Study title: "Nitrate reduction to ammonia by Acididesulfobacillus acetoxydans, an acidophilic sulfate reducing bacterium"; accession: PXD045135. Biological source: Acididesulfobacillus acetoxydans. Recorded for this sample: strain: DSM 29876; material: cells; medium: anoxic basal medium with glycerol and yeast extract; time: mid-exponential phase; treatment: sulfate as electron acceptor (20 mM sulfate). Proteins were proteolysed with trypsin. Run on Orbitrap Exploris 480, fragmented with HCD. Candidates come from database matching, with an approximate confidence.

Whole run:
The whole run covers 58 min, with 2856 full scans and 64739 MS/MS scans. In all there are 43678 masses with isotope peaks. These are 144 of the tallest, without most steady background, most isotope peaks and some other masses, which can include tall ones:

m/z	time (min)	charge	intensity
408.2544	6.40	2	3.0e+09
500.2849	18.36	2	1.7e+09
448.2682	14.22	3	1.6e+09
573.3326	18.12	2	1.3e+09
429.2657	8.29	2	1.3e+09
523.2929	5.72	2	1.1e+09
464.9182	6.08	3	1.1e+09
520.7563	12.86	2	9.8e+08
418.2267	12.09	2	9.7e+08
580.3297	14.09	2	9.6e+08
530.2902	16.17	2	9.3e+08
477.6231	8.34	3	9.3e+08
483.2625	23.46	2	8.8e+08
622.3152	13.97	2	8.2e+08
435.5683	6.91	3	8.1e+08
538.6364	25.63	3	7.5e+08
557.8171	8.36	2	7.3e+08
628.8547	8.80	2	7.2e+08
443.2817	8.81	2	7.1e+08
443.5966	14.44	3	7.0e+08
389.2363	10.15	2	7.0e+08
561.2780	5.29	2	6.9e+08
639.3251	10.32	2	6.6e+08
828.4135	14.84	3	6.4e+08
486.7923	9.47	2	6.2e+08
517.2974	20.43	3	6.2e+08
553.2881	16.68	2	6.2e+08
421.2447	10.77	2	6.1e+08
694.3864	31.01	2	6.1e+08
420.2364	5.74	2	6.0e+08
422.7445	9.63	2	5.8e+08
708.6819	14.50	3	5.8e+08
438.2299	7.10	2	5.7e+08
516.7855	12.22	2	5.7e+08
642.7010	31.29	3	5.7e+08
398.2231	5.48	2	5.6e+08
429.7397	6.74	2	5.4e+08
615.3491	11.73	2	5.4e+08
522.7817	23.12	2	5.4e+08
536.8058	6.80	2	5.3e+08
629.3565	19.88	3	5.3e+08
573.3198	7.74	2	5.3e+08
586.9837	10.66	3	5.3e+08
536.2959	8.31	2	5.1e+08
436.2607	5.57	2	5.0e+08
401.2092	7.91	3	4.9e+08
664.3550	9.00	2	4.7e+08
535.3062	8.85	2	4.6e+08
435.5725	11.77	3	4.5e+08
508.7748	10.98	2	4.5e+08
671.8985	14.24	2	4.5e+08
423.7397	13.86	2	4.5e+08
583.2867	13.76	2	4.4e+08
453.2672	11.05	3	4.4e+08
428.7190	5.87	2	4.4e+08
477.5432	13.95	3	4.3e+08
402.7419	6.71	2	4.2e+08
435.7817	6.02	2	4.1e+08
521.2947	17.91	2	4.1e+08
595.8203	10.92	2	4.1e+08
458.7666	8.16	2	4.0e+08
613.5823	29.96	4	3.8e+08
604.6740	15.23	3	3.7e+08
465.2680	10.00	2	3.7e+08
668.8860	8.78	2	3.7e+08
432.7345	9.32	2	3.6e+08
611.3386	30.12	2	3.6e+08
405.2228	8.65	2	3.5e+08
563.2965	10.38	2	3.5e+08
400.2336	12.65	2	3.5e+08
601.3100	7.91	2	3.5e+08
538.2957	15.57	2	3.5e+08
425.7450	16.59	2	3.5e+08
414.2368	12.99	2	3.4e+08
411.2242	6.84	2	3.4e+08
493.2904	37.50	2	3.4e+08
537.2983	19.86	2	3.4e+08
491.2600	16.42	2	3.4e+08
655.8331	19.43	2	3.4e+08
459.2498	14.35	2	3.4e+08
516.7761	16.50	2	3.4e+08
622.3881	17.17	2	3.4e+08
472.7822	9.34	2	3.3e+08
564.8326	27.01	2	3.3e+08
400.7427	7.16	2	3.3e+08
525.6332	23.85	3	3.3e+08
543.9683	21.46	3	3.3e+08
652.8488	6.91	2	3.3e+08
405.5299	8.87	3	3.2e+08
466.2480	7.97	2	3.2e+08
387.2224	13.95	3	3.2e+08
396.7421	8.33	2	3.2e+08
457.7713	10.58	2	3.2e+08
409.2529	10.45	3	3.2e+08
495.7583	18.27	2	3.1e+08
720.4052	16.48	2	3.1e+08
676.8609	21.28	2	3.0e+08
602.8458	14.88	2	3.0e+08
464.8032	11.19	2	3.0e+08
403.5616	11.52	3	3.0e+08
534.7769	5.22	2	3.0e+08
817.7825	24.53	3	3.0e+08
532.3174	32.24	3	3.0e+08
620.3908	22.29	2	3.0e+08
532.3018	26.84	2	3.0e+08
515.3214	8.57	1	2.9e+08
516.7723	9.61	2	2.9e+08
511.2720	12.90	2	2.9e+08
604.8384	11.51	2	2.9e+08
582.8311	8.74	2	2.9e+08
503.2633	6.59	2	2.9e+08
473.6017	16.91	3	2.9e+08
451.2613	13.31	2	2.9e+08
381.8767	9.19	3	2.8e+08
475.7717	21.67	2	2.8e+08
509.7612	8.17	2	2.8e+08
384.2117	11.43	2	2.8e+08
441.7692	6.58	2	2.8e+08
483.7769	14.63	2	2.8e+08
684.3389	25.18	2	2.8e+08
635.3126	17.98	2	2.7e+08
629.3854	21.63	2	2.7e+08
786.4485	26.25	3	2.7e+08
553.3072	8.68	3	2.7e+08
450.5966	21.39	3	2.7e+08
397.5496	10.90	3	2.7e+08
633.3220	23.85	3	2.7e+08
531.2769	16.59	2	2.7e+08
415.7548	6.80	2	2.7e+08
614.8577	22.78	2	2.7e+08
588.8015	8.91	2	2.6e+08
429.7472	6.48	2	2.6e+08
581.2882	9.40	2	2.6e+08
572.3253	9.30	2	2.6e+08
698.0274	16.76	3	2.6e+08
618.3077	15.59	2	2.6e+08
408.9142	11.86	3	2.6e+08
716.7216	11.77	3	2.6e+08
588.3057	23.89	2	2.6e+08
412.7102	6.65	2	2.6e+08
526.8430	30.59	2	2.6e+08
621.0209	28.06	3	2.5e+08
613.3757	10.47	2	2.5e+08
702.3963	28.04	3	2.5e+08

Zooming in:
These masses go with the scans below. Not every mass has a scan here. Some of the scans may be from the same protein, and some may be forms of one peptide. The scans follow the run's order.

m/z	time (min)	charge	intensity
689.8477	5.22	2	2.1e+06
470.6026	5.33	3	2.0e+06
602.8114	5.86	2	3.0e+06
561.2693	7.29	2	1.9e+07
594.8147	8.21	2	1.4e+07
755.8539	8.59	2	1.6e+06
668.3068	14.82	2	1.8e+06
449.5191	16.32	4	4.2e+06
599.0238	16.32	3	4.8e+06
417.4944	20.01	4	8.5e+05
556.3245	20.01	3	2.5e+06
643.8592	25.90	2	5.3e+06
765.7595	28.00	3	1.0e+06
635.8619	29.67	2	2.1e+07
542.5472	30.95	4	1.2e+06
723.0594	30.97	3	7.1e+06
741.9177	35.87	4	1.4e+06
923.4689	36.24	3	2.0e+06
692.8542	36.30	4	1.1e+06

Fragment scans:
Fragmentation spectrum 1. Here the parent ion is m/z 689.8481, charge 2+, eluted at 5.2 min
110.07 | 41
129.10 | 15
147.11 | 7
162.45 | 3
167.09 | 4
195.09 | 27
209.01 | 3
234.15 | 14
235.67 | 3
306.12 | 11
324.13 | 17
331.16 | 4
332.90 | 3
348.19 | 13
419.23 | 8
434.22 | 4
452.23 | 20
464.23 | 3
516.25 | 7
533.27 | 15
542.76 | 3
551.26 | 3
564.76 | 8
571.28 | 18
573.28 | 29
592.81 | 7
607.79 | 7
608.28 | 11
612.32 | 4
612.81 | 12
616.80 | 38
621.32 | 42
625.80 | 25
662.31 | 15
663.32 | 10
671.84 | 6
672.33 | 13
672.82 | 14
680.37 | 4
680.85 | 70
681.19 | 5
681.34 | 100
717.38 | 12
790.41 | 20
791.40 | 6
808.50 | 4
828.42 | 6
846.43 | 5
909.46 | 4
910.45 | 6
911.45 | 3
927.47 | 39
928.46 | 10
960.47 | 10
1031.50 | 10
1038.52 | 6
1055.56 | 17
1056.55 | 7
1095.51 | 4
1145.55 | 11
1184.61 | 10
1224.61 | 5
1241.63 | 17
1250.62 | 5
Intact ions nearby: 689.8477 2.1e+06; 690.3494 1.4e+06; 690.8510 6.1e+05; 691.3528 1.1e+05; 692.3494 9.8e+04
Putative IDs: {"HGEKHKENANSK": "99%"}
From: PIN domain protein (DEACI_0696, A0A8S0XV71)
What each peak is: 681.34 parent-17^2; 680.85 parent-18^2; 621.32 y11^2; 110.07 immonium H; 927.47 y8; 616.80 b11^2; 573.28 b10^2; 195.09 b2; 790.41 y7; 452.23 b4; 571.28 b5-18; 1055.56 y9; 1241.63 y11; 324.13 b3; 533.27 y5; 129.10 y1-18; 662.31 y6; 234.15 y2; 348.19 y3; 717.38 b6; 612.81 y11-17^2; 608.28 b11-17^2; 306.12 b3-18; 1145.55 b10; 1031.50 b9; 960.47 b8; 1184.61 y10; 419.23 y4; 564.76 b10-17^2; 516.25 b9^2; 592.81 y10^2; 607.79 b11-18^2; 147.11 y1; 1038.52 y9-17; 828.42 b7-18; 910.45 y8-17; 846.43 b7; 1224.61 y11-17; 331.16 y3-17; 434.22 b4-18; 612.32 y11-18^2; 909.46 y8-18; 167.09 a2; 464.23 y8^2

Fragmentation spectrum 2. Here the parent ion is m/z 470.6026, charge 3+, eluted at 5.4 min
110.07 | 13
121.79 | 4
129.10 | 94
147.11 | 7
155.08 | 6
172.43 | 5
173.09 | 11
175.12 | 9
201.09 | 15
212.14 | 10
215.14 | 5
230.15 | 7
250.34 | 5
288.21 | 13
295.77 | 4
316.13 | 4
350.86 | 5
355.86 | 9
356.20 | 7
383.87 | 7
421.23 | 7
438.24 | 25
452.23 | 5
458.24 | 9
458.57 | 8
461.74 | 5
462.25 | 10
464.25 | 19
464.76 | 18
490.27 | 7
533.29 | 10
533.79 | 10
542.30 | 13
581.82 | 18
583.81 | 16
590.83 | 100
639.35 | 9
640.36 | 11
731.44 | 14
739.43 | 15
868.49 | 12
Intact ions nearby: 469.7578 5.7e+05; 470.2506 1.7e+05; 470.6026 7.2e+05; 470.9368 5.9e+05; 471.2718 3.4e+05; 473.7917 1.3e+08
Putative IDs: {"TKPSQHSVKEIR": "90%"}
From: CTP synthase (pyrG, A0A8S0XAF1)
What each peak is: 590.83 y10^2; 581.82 y10-18^2; 731.44 y6; 542.30 b5; 110.07 immonium H; 288.21 y2; 868.49 y7; 533.79 y9-17^2; 212.14 b2-18; 175.12 y1; 490.27 y8-17^2; 230.15 b2; 452.23 int QHSV

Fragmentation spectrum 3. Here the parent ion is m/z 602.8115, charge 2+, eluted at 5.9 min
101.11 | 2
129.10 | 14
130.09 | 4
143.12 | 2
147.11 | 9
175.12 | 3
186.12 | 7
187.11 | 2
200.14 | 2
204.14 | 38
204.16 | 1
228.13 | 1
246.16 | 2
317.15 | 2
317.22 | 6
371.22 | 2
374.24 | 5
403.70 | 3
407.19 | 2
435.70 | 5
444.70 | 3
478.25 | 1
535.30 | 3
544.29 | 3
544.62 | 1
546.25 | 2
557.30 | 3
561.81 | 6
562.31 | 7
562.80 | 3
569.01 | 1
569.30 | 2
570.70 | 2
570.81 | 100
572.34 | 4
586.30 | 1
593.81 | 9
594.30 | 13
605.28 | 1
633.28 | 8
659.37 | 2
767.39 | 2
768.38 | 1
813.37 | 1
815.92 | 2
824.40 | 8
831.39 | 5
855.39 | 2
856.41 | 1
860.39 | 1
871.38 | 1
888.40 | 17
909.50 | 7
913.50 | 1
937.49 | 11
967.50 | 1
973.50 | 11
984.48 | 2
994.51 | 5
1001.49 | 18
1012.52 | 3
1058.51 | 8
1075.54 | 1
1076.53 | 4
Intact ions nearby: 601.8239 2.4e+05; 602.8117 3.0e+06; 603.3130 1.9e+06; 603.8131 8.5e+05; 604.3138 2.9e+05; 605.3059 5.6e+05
Putative IDs: {"RQNM[Oxidation]SPTGIGK": "99%"}
From: Phosphomethylpyrimidine synthase (DEACI_0774, A0A8S0WLQ3)
What each peak is: 570.81 parent-64^2; 204.14 y2; 1001.49 b9; 888.40 b8; 129.10 y1-18; 594.30 parent-17^2; 973.50 a9; 937.49 b9-64; 147.11 y1; 593.81 parent-18^2; 824.40 b8-64; 633.28 b5; 1058.51 b10; 186.12 y2-18; 317.22 y3; 374.24 y4; 831.39 b7; 435.70 b8-18^2; 994.51 b10-64; 130.09 y1-17; 572.34 y6; 444.70 b8^2; 407.19 b7-18^2; 371.22 a3; 546.25 b4; 659.37 y7; 317.15 b5^2; 101.11 immonium K; 984.48 b9-17; 187.11 y2-17; 605.28 a5; 813.37 b7-18; 871.38 b8-17

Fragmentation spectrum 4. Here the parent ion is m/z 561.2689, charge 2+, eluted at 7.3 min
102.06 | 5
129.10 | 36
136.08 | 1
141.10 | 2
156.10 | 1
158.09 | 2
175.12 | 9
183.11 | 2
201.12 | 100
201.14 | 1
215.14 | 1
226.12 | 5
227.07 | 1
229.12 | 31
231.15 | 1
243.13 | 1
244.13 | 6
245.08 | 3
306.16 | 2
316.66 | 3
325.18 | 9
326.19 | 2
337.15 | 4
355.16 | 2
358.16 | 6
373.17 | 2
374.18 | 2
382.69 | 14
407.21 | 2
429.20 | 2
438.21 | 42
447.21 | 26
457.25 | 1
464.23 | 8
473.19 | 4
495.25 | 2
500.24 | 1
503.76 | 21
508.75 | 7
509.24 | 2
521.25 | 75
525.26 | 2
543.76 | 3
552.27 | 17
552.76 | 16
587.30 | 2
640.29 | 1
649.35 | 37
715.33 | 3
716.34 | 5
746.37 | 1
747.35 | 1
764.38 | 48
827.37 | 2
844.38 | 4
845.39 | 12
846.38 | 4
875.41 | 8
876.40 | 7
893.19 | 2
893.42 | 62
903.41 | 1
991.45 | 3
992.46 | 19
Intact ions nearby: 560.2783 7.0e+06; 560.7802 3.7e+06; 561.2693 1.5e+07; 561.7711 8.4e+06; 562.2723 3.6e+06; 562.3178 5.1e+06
Putative IDs: {"DIEDKGGTMR": "99%"}
From: CTP synthase (pyrG, A0A8S0XAF1)
What each peak is: 201.12 a2; 521.25 y5; 893.42 y8; 764.38 y7; 438.21 y8-18^2; 649.35 y6; 229.12 b2; 447.21 y8^2; 503.76 y9^2; 552.27 parent-18^2; 552.76 parent-17^2; 382.69 y7^2; 175.12 y1; 325.18 y6^2; 464.23 y4; 875.41 y8-18; 876.40 y8-17; 358.16 b3; 244.13 int DK; 102.06 immonium E; 473.19 b4; 715.33 b7; 316.66 y6-17^2; 245.08 int ED; 355.16 int EDK-18; 306.16 y2; 374.18 y7-17^2; 373.17 int EDK; 407.21 y3; 158.09 y1-17; 747.35 y7-17; 746.37 y7-18; 227.07 int ED-18; 243.13 int IE; 215.14 int IE-28

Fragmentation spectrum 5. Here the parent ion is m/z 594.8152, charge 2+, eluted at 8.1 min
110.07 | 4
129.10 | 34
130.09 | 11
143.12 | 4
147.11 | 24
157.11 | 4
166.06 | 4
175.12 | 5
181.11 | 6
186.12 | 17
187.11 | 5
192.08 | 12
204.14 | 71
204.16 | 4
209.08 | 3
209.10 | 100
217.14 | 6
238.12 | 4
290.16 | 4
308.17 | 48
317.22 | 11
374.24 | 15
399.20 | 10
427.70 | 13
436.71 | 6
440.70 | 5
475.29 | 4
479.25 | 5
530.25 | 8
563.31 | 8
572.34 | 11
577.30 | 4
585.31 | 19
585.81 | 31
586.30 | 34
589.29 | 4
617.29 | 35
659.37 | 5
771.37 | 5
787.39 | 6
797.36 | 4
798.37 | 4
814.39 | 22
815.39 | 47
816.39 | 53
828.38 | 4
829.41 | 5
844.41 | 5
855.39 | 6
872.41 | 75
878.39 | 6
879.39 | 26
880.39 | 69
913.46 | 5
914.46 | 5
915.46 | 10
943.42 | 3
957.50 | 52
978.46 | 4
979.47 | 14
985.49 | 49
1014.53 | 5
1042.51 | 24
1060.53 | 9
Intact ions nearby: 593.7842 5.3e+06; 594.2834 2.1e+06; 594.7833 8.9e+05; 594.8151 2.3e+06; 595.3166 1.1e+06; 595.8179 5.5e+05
Compared with scan 3, the neutral mass is about 15.99 Da lighter. Recurring here: that scan's y1, y2, y3, y4, y6 and y7. Shifted by that mass, divided by the ion's charge: scan 3's b4 to 530.25, b5 to 617.29, b7 to 815.39, b8 to 872.41, b8^2 to 436.71.
Putative IDs: {"RQNMSPTGIGK": "99%"}
From: Phosphomethylpyrimidine synthase (DEACI_0774, A0A8S0WLQ3)
What each peak is: 872.41 b8; 204.14 y2; 957.50 a9; 985.49 b9; 815.39 b7; 617.29 b5; 129.10 y1-18; 586.30 parent-17^2; 585.81 parent-18^2; 1042.51 b10; 147.11 y1; 186.12 y2-18; 374.24 y4; 427.70 b8-18^2; 572.34 y6; 130.09 y1-17; 317.22 y3; 399.20 b7-18^2; 530.25 b4; 855.39 b8-17; 787.39 a7; 436.71 b8^2; 844.41 a8; 187.11 y2-17; 659.37 y7; 798.37 b7-17; 589.29 a5; 475.29 y5

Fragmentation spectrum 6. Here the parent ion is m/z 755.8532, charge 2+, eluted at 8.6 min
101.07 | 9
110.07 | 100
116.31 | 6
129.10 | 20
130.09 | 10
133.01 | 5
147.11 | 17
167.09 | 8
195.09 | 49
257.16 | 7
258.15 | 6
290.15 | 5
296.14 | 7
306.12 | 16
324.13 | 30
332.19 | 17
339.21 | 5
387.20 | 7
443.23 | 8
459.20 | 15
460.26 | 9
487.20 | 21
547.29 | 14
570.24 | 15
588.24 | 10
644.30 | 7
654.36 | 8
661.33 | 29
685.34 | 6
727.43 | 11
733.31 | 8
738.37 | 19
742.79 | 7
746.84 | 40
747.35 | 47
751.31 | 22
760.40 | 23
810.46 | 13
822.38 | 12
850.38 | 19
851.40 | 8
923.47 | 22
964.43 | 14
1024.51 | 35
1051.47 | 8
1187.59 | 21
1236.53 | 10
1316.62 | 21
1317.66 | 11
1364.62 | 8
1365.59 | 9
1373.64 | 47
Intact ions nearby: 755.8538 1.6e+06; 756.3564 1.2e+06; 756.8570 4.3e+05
Putative IDs: {"HGEYTYVNSQGQK": "99%"}
From: Cytochrome c protein (DEACI_0674, A0A8S0Y1W4)
What each peak is: 110.07 immonium H; 195.09 b2; 1373.64 y12; 747.35 parent-17^2; 746.84 parent-18^2; 1024.51 y9; 324.13 b3; 661.33 y6; 760.40 y7; 923.47 y8; 751.31 b6; 1187.59 y10; 1316.62 y11; 487.20 b4; 129.10 y1-18; 850.38 b7; 147.11 y1; 332.19 y3; 306.12 b3-18; 459.20 a4; 570.24 b5-18; 964.43 b8; 547.29 y5; 588.24 b5; 130.09 y1-17; 1236.53 b11; 460.26 y4; 101.07 immonium Q; 443.23 y4-17; 167.09 a2; 1364.62 b12; 1051.47 b9; 733.31 b6-18; 257.16 y2-18; 296.14 a3; 644.30 y6-17; 258.15 y2-17

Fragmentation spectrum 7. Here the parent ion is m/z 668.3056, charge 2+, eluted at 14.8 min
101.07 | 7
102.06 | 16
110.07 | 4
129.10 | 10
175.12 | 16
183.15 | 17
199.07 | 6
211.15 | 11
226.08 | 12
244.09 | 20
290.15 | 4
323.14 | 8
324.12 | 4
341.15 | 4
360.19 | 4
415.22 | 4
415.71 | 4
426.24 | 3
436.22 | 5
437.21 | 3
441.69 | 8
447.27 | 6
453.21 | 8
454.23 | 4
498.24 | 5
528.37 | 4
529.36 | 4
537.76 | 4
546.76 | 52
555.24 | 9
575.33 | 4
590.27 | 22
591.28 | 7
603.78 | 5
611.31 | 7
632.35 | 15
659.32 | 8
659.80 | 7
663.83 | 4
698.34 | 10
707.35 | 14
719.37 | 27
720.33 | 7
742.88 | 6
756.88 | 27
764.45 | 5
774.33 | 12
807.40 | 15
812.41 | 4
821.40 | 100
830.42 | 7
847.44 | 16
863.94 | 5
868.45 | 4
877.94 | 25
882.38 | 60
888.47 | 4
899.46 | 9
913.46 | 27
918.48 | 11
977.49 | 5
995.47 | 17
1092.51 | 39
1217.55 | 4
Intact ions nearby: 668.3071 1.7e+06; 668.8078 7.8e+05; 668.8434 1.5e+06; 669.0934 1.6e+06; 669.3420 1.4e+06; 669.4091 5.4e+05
Putative IDs: {"ENPLYEHYDR": "99%"}
From: Phosphomethylpyrimidine synthase (DEACI_0774, A0A8S0WLQ3)
What each peak is: 882.38 y6; 546.76 y8^2; 1092.51 y8; 590.27 y4; 244.09 b2; 183.15 int PL-28; 995.47 y7; 102.06 a1; 175.12 y1; 226.08 b2-18; 211.15 int PL; 441.69 y6^2; 323.14 b3-18; 453.21 y3; 659.80 parent-17^2; 498.24 y7^2; 436.22 b4-18; 603.78 y9^2; 341.15 b3; 537.76 y8-18^2; 290.15 y2; 110.07 immonium H; 437.21 b4-17
Apparently also in the isolation window: NGRTETDGRPELSVEIAQSGQSGRK (4+), giving 447.27 y4; 632.35 y6; 847.44 y8; 918.48 y9

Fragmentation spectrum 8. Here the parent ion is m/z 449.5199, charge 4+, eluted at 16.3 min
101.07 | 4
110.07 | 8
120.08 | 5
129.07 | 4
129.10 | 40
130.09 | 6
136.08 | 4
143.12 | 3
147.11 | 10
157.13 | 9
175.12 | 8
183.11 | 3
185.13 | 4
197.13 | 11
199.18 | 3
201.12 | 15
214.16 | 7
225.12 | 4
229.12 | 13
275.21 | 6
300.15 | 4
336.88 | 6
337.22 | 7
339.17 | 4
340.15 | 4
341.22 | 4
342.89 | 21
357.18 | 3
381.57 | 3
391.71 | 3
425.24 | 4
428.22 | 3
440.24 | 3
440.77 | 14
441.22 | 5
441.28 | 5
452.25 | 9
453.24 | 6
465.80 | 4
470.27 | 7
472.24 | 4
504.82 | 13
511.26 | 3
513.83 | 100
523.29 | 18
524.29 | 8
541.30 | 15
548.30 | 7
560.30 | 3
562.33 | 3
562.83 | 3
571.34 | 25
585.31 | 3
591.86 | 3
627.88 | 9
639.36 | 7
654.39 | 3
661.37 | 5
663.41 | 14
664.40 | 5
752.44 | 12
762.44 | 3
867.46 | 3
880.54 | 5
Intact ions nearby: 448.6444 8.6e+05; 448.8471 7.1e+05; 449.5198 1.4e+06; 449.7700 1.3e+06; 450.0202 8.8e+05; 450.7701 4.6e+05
Putative IDs: {"QIDLAIDPGRAEKIKK": "90%"}
From: Phosphomethylpyrimidine synthase (DEACI_0774, A0A8S0WLQ3)
What each peak is: 513.83 y9^2; 129.10 y1-18; 571.34 y10^2; 342.89 y9^3; 523.29 b5-18; 201.12 int ID-28; 541.30 b5; 663.41 y12^2; 229.12 int ID; 504.82 y9-18^2; 147.11 y1; 627.88 y11^2; 157.13 int LA-28; 452.25 b4-18; 639.36 int PGRAEK; 470.27 b4; 214.16 a2; 130.09 y1-17; 275.21 y2; 453.24 b4-17; 300.15 int DLA; 101.07 a1; 340.15 b3-17; 225.12 b2-17; 185.13 int LA; 339.17 b3-18; 357.18 b3; 511.26 int PGRAE; 562.83 y10-17^2; 562.33 y10-18^2; 654.39 b6

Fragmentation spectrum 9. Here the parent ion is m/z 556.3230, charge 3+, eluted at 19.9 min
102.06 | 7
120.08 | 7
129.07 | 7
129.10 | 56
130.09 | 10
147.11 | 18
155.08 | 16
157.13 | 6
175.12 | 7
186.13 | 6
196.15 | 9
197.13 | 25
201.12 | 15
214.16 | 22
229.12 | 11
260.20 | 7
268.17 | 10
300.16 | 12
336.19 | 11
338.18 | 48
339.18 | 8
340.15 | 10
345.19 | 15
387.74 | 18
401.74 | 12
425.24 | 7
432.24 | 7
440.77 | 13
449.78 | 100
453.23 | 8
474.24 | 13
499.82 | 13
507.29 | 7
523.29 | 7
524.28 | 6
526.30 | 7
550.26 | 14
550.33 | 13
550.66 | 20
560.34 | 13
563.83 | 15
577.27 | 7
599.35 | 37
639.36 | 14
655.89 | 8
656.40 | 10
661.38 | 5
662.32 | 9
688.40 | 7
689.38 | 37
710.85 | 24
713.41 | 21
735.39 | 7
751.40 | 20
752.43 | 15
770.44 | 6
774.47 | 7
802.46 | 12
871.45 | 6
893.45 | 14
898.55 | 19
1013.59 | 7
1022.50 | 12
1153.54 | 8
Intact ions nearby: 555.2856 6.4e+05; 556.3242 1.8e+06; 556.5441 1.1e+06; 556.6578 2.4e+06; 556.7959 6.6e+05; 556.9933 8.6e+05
Relative to scan 8, the neutral mass is about 128.10 Da lighter. The peaks in common include scan 8's y1. Moved by the same mass, divided by the ion's charge: scan 8's y9^2 to 449.78 (y8^2 here), y10^2 to 507.29 (y9^2 here), y11^2 to 563.83 (y10^2 here), y12^2 to 599.35 (y11^2 here).
Putative IDs: {"QIDLAIDPGRAEKIK": "99%"}
From: Phosphomethylpyrimidine synthase (DEACI_0774, A0A8S0WLQ3)
What each peak is: 449.78 y8^2; 129.10 y1-18; 599.35 y11^2; 214.16 a2; 713.41 y13^2; 751.40 b7-18; 550.66 parent-17^3; 898.55 y8; 147.11 y1; 563.83 y10^2; 639.36 int PGRAEK; 440.77 y8-18^2; 550.33 parent-18^3; 300.16 int DLA; 656.40 y12^2 iso1; 340.15 b3-17; 130.09 y1-17; 655.89 y12^2; 453.23 b4-17; 507.29 y9^2; 1013.59 y9; 260.20 y2; 102.06 immonium E; 523.29 b5-18
Apparently also in the isolation window: RQFKEIPGIMEGTGKPDYR (4+), giving 175.12 y1; 338.18 y2; 432.24 b3; 550.26 y4; 689.38 b5; 802.46 b6; 893.45 y8; 1022.50 y9; 1153.54 y10

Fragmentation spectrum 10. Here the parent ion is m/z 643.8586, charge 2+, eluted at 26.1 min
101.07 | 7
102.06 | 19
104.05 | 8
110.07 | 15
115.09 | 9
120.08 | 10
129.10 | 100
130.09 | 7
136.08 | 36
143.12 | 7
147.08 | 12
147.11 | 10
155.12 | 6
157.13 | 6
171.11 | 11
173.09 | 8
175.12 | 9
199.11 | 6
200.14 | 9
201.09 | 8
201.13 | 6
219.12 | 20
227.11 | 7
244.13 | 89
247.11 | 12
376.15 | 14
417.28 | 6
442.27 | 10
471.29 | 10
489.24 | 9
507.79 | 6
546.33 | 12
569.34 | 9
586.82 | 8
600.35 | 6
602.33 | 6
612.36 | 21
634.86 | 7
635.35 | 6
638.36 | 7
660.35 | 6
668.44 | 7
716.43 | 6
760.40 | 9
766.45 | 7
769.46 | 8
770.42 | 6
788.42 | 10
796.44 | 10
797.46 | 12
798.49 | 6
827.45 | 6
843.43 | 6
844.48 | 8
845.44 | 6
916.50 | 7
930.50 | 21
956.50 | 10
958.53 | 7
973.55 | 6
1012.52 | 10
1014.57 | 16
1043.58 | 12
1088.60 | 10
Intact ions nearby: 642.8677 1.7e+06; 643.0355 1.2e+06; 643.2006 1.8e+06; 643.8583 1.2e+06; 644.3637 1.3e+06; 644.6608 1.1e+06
Putative IDs: {"M[Oxidation]VEILKEALPQ": "99%"}
From: Redox-active disulfide protein 2 (DEACI_1448, A0A8S0XX63)
What each peak is: 244.13 y2; 930.50 b8; 219.12 a2; 102.06 immonium E; 376.15 b3; 1043.58 b9; 147.08 y1; 247.11 b2; 442.27 int LKEA; 489.24 b4; 104.05 immonium M; 101.07 immonium Q; 634.86 parent-18^2; 227.11 y2-17; 798.49 y7; 635.35 parent-17^2; 602.33 b5

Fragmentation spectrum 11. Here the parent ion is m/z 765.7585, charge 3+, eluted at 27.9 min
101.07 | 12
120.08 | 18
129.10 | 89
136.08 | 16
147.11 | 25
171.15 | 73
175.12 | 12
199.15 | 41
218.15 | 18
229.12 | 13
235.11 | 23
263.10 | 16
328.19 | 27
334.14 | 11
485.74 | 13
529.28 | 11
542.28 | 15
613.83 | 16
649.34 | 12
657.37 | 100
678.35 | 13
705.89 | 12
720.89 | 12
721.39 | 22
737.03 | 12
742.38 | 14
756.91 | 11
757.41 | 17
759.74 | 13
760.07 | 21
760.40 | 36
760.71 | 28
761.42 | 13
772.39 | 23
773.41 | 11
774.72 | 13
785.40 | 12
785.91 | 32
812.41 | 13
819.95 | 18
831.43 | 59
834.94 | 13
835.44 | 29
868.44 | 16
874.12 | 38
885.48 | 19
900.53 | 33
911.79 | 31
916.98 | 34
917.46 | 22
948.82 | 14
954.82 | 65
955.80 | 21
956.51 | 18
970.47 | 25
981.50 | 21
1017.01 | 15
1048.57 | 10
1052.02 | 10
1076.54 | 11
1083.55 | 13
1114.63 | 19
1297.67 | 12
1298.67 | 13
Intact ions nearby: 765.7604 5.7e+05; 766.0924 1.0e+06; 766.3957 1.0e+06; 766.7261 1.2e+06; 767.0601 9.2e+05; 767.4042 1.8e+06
Putative IDs: {"KALDWQKQIDLAIDPGRAEK": "90%"}
From: Phosphomethylpyrimidine synthase (DEACI_0774, A0A8S0WLQ3)
What each peak is: 657.37 y6; 129.10 y1-18; 147.11 y1; 772.39 y7; 981.50 b8-17; 760.07 parent-17^3; 885.48 y8; 956.51 y9; 819.95 b14^2; 613.83 b10^2; 868.44 y8-17; 742.38 b6; 759.74 parent-18^3; 101.07 immonium Q; 705.89 b12^2; 1048.57 y18^2

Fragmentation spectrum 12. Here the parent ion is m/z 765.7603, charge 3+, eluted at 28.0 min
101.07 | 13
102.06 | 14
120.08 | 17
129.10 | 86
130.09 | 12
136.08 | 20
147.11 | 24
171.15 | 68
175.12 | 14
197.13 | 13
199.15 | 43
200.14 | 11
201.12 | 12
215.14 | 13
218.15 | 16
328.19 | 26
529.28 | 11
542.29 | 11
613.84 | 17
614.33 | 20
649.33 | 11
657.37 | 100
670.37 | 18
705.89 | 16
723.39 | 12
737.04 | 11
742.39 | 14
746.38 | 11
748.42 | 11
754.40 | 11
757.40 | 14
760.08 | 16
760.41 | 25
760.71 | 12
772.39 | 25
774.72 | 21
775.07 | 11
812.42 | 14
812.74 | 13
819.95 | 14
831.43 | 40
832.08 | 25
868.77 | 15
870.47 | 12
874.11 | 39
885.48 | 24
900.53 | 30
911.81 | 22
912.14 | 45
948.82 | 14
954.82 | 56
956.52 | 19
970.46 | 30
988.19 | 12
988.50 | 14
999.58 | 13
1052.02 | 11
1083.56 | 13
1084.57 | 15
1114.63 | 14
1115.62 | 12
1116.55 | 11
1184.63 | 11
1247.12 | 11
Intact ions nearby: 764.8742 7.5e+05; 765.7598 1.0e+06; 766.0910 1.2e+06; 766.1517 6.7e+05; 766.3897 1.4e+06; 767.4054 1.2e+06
Same precursor as scan 11 and at about the same time. Recurring here: scan 11's b10^2, b12^2, b14^2, y1, y6, y7, y8 and y9.
Putative IDs: {"KALDWQKQIDLAIDPGRAEK": "99%"}
From: Phosphomethylpyrimidine synthase (DEACI_0774, A0A8S0WLQ3)
What each peak is: 657.37 y6; 129.10 y1-18; 772.39 y7; 760.41 parent-17^3 iso1; 147.11 y1; 885.48 y8; 614.33 b5; 956.52 y9; 670.37 b11^2; 613.84 b10^2; 705.89 b12^2; 760.08 parent-17^3; 102.06 immonium E; 742.39 b6; 819.95 b14^2; 101.07 immonium Q; 870.47 b7; 130.09 y1-17; 1184.63 y11; 200.14 b2; 754.40 y7-18

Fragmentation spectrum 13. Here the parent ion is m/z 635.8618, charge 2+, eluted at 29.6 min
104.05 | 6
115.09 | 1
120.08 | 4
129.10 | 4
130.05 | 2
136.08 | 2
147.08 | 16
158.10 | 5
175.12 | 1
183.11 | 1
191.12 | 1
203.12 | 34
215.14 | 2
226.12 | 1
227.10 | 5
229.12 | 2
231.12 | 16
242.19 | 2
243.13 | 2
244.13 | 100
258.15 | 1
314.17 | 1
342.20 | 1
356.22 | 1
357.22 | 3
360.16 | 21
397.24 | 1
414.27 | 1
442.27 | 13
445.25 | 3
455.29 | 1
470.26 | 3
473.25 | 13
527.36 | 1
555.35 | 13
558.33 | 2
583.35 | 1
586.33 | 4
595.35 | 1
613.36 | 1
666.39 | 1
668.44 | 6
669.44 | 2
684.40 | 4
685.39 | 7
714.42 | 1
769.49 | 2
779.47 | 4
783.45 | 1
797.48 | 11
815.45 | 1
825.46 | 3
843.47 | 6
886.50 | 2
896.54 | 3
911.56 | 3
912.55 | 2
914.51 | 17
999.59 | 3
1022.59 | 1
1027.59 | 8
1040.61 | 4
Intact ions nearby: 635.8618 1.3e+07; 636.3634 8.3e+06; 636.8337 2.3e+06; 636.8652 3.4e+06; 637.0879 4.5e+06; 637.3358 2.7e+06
Compared with scan 10, the neutral mass is about 15.99 Da lighter. The peaks in common include that scan's y1 and y2. Moved by the same mass: scan 10's b2 to 231.12, b3 to 360.16, b4 to 473.25, b5 to 586.33, b8 to 914.51.
Putative IDs: {"MVEILKEALPQ": "99%"}
From: Redox-active disulfide protein 2 (DEACI_1448, A0A8S0XX63)
What each peak is: 244.13 y2; 203.12 a2; 360.16 b3; 914.51 b8; 147.08 y1; 231.12 b2; 473.25 b4; 442.27 int LKEA; 1027.59 b9; 685.39 y6; 104.05 immonium M; 843.47 b7; 227.10 y2-17; 1040.61 y9; 586.33 b5; 357.22 y3; 911.56 y8; 445.25 a4; 825.46 b7-18; 999.59 a9; 130.05 y1-17; 229.12 int VE; 243.13 int EI; 242.19 int LK; 215.14 int EI-28; 558.33 a5; 314.17 int EAL; 356.22 int EIL; 342.20 int VEI; 455.29 int VEIL; 1022.59 y9-18; 258.15 int KE; 226.12 y2-18; 714.42 b6

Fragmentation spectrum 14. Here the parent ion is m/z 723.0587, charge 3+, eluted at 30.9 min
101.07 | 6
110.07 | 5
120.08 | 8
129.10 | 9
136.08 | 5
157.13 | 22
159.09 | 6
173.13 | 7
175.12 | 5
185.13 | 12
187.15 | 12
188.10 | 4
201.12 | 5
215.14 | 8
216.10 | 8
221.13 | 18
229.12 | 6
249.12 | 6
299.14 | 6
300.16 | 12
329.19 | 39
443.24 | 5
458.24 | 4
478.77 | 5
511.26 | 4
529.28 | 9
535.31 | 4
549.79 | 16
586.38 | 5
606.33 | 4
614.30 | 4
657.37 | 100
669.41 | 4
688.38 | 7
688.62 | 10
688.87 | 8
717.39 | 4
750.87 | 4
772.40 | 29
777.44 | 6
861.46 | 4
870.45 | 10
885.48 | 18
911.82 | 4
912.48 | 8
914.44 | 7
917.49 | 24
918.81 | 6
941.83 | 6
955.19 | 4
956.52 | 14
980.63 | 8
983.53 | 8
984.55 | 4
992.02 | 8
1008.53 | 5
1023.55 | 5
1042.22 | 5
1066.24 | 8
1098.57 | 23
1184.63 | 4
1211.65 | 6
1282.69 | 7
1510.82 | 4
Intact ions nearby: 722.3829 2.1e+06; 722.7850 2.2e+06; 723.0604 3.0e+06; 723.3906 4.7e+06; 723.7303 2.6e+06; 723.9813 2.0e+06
Against scan 11, the neutral mass is about 128.10 Da lighter. Shared peaks include scan 11's y6, y7, y8 and y9. Moved by the same mass, divided by the ion's charge: scan 11's b6 to 614.30 (b5 here), b10^2 to 549.79 (b9^2 here).
Putative IDs: {"ALDWQKQIDLAIDPGRAEK": "99%"}
From: Phosphomethylpyrimidine synthase (DEACI_0774, A0A8S0WLQ3)
What each peak is: 657.37 y6; 329.19 y6^2; 772.40 y7; 1098.57 b9; 157.13 a2; 885.48 y8; 549.79 b9^2; 956.52 y9; 185.13 b2; 300.16 b3; 870.45 b7; 129.10 y1-18; 983.53 b8; 992.02 y17^2; 1282.69 b11; 101.07 immonium Q; 159.09 immonium W; 229.12 int LD; 777.44 y14^2; 1211.65 b10; 478.77 y9^2; 201.12 int LD-28; 443.24 y8^2; 535.31 y10^2; 1184.63 y11; 614.30 b5; 717.39 parent-17^3; 606.33 b10^2; 511.26 int PGRAE

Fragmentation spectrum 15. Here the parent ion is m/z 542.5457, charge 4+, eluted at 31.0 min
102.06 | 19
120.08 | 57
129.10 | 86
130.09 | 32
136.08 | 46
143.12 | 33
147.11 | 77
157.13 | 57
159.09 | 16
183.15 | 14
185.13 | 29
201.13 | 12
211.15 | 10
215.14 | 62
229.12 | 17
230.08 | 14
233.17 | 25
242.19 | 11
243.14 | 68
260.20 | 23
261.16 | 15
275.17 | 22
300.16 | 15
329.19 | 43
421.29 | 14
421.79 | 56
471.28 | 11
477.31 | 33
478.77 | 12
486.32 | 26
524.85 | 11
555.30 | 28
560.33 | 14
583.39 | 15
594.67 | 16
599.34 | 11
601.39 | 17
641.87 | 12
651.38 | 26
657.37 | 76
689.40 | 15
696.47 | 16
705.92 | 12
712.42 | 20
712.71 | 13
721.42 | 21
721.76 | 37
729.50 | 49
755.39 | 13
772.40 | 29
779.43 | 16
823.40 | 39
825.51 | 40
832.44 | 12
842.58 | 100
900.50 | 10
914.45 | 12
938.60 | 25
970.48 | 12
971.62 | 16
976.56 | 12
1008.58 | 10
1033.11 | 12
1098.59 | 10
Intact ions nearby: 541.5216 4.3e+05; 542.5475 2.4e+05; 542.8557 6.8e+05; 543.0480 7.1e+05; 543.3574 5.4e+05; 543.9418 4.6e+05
The same neutral mass as scan 14, in a different charge state and at about the same time. Shared peaks include that scan's b2, b3, y6, y6^2, y7 and y9^2.
Putative IDs: {"ALDWQKQIDLAIDPGRAEK": "90%"}
From: Phosphomethylpyrimidine synthase (DEACI_0774, A0A8S0WLQ3)
What each peak is: 129.10 y1-18; 147.11 y1; 657.37 y6; 157.13 a2; 329.19 y6^2; 130.09 y1-17; 185.13 b2; 772.40 y7; 102.06 immonium E; 159.09 immonium W; 300.16 b3; 478.77 y9^2

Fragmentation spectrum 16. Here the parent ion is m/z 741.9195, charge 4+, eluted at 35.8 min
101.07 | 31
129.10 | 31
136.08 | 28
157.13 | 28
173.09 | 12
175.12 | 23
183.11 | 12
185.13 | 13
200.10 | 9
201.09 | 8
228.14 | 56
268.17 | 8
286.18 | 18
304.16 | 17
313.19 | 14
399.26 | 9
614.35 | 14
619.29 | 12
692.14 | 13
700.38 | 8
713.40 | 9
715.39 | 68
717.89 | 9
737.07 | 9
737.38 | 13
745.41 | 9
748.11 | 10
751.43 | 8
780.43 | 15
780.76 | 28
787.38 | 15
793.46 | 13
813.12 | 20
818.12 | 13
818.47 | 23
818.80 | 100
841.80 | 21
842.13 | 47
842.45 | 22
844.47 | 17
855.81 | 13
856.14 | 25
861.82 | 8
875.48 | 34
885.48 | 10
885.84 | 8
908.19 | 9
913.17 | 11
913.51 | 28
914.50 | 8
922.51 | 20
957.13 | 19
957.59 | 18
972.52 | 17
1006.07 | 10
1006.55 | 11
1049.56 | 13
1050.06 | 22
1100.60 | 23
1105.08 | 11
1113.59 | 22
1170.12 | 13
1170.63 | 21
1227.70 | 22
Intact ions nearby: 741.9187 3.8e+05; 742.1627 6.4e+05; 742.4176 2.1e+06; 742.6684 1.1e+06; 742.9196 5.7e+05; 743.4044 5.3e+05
Putative IDs: {"AGVLTALIQSERPLSQTVQQELQNGKR": "90%"}
From: NADH-dependent phenylglyoxylate dehydrogenase subunit epsilon (DEACI_1091, A0A8S0W288)
What each peak is: 228.14 b3; 842.13 y22^3 iso1; 875.48 y23^3; 101.07 a2; 780.76 y20^3 iso1; 913.51 y24^3 iso1; 1100.60 y9; 175.12 y1; 1050.06 y18^2 iso1; 1113.59 y19^2; 841.80 y22^3; 1170.63 y20^2 iso1; 286.18 int LTA; 972.52 y8; 844.47 y7; 780.43 y20^3; 818.12 y21^3; 1049.56 y18^2; 1170.12 y20^2; 1105.08 y19-17^2; 913.17 y24^3; 399.26 int LTAL; 268.17 int LTA-18

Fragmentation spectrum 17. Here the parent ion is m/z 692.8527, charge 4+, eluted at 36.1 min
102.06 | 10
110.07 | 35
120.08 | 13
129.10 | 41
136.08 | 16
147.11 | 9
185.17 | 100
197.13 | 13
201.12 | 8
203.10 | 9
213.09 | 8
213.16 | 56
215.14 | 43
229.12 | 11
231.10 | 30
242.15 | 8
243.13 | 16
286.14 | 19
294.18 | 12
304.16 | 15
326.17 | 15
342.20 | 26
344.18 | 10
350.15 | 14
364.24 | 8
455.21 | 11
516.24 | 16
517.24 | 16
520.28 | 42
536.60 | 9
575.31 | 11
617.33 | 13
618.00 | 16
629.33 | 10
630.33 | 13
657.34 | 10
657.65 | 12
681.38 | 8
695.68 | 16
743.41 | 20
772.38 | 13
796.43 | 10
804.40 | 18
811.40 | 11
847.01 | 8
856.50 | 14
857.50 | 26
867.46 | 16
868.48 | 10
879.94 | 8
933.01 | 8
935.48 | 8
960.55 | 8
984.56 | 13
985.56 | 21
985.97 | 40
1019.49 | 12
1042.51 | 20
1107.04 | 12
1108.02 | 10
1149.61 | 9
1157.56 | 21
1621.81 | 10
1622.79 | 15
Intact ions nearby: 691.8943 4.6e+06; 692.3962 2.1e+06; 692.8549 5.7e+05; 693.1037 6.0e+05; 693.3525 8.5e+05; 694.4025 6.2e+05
Putative IDs: {"LVEITELPDHPWFTASQFHPEFK": "99%"}
From: CTP synthase (pyrG, A0A8S0XAF1)
What each peak is: 185.17 a2; 213.16 b2; 215.14 int IT; 520.28 y4; 129.10 y1-18; 985.97 y16^2; 110.07 immonium H; 231.10 int TE; 342.20 b3; 1157.56 y19^2; 1042.51 y17^2; 804.40 y6; 243.13 int EI; 326.17 int LPD; 350.15 int PDH; 120.08 immonium F; 197.13 int IT-18; 657.65 y16^3; 1019.49 y8; 1107.04 y18^2; 294.18 y2; 229.12 int VE; 455.21 int ELPD; 811.40 y13^2; 344.18 int EIT; 1621.81 y13; 657.34 y5; 102.06 immonium E; 147.11 y1; 203.10 int TE-28; 213.09 int PD; 201.12 int VE-28; 879.94 y14^2

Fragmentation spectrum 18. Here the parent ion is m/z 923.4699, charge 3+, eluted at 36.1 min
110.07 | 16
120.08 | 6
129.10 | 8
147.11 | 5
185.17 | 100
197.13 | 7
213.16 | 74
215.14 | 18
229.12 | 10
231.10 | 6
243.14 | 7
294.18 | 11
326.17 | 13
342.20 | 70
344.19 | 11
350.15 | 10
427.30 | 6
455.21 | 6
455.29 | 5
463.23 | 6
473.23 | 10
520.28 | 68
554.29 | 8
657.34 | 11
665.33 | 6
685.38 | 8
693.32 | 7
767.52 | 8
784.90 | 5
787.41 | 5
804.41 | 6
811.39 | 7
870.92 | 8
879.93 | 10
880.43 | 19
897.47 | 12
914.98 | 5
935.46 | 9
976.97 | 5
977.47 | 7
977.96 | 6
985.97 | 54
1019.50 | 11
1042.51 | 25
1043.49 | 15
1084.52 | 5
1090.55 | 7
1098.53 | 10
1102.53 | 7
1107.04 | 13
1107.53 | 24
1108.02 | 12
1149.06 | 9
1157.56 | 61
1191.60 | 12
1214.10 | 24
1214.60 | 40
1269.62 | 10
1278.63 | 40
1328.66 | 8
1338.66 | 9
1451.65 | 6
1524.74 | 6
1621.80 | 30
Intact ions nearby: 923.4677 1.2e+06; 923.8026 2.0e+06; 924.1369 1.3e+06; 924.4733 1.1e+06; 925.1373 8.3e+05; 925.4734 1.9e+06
The same neutral mass as scan 17, in a different charge state and at about the same time. Shared peaks include that scan's y8, y13, y13^2, y14^2, y16^2, y17^2, y18^2 and y19^2.
Putative IDs: {"LVEITELPDHPWFTASQFHPEFK": "99%"}
From: CTP synthase (pyrG, A0A8S0XAF1)
What each peak is: 185.17 a2; 213.16 b2; 342.20 b3; 520.28 y4; 1157.56 y19^2; 985.97 y16^2; 1214.60 y20^2 iso1; 1278.63 y21^2; 1621.80 y13; 1042.51 y17^2; 1214.10 y20^2; 1107.53 y18^2 iso1; 215.14 int IT; 110.07 immonium H; 1107.04 y18^2; 326.17 int LPD; 1191.60 y10; 657.34 y5; 1019.50 y8; 294.18 y2; 344.19 int EIT; 1269.62 y21-18^2; 350.15 int PDH; 473.23 int EITE; 1098.53 y18-17^2; 229.12 int VE; 879.93 y14^2; 1149.06 y19-17^2; 1338.66 y11; 870.92 y14-18^2; 129.10 y1-18; 685.38 b6; 1090.55 y9; 197.13 int IT-18; 977.47 y16-18^2 iso1; 243.14 int EI; 811.39 y13^2; 455.21 int ELPD; 463.23 int LPDH; 231.10 int TE; 804.41 y6; 120.08 immonium F; 427.30 a4; 1524.74 y12; 455.29 b4; 147.11 y1; 976.97 y16-18^2

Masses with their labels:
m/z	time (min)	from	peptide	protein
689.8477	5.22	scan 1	HGEKHKENANSK	PIN domain protein (A0A8S0XV71)
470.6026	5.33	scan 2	TKPSQHSVKEIR	pyrG
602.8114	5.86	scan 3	RQNM[Oxidation]SPTGIGK	Phosphomethylpyrimidine synthase (A0A8S0WLQ3)
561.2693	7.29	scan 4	DIEDKGGTMR	pyrG
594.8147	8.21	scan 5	RQNMSPTGIGK	Phosphomethylpyrimidine synthase (A0A8S0WLQ3)
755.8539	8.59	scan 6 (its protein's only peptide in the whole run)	HGEYTYVNSQGQK	Cytochrome c protein (A0A8S0Y1W4) (rests on one peptide)
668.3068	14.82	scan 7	ENPLYEHYDR	Phosphomethylpyrimidine synthase (A0A8S0WLQ3)
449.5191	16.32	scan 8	QIDLAIDPGRAEKIKK	Phosphomethylpyrimidine synthase (A0A8S0WLQ3)
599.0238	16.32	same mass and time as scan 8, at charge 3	QIDLAIDPGRAEKIKK	Phosphomethylpyrimidine synthase (A0A8S0WLQ3)
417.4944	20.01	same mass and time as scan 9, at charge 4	QIDLAIDPGRAEKIK	Phosphomethylpyrimidine synthase (A0A8S0WLQ3)
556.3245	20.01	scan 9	QIDLAIDPGRAEKIK	Phosphomethylpyrimidine synthase (A0A8S0WLQ3)
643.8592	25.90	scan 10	M[Oxidation]VEILKEALPQ	Redox-active disulfide protein 2 (A0A8S0XX63)
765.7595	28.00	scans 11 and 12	KALDWQKQIDLAIDPGRAEK	Phosphomethylpyrimidine synthase (A0A8S0WLQ3)
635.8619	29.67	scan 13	MVEILKEALPQ	Redox-active disulfide protein 2 (A0A8S0XX63)
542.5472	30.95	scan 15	ALDWQKQIDLAIDPGRAEK	Phosphomethylpyrimidine synthase (A0A8S0WLQ3)
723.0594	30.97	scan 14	ALDWQKQIDLAIDPGRAEK	Phosphomethylpyrimidine synthase (A0A8S0WLQ3)
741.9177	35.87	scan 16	AGVLTALIQSERPLSQTVQQELQNGKR	NADH-dependent phenylglyoxylate dehydrogenase subunit epsilon (A0A8S0W288)
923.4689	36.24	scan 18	LVEITELPDHPWFTASQFHPEFK	pyrG
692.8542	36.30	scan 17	LVEITELPDHPWFTASQFHPEFK	pyrG

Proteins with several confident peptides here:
- Scans 2, 4, 17 and 18: 3 peptides of CTP synthase (pyrG, A0A8S0XAF1). These scans cover residues 190-201, 424-433 and 490-512 of its 535 residues.
- Scans 3, 5, 7, 8, 9, 11, 12, 14 and 15: 6 peptides of Phosphomethylpyrimidine synthase (DEACI_0774, A0A8S0WLQ3). These scans cover residues 47-57, 201-210 and 377-399 of its 432 residues.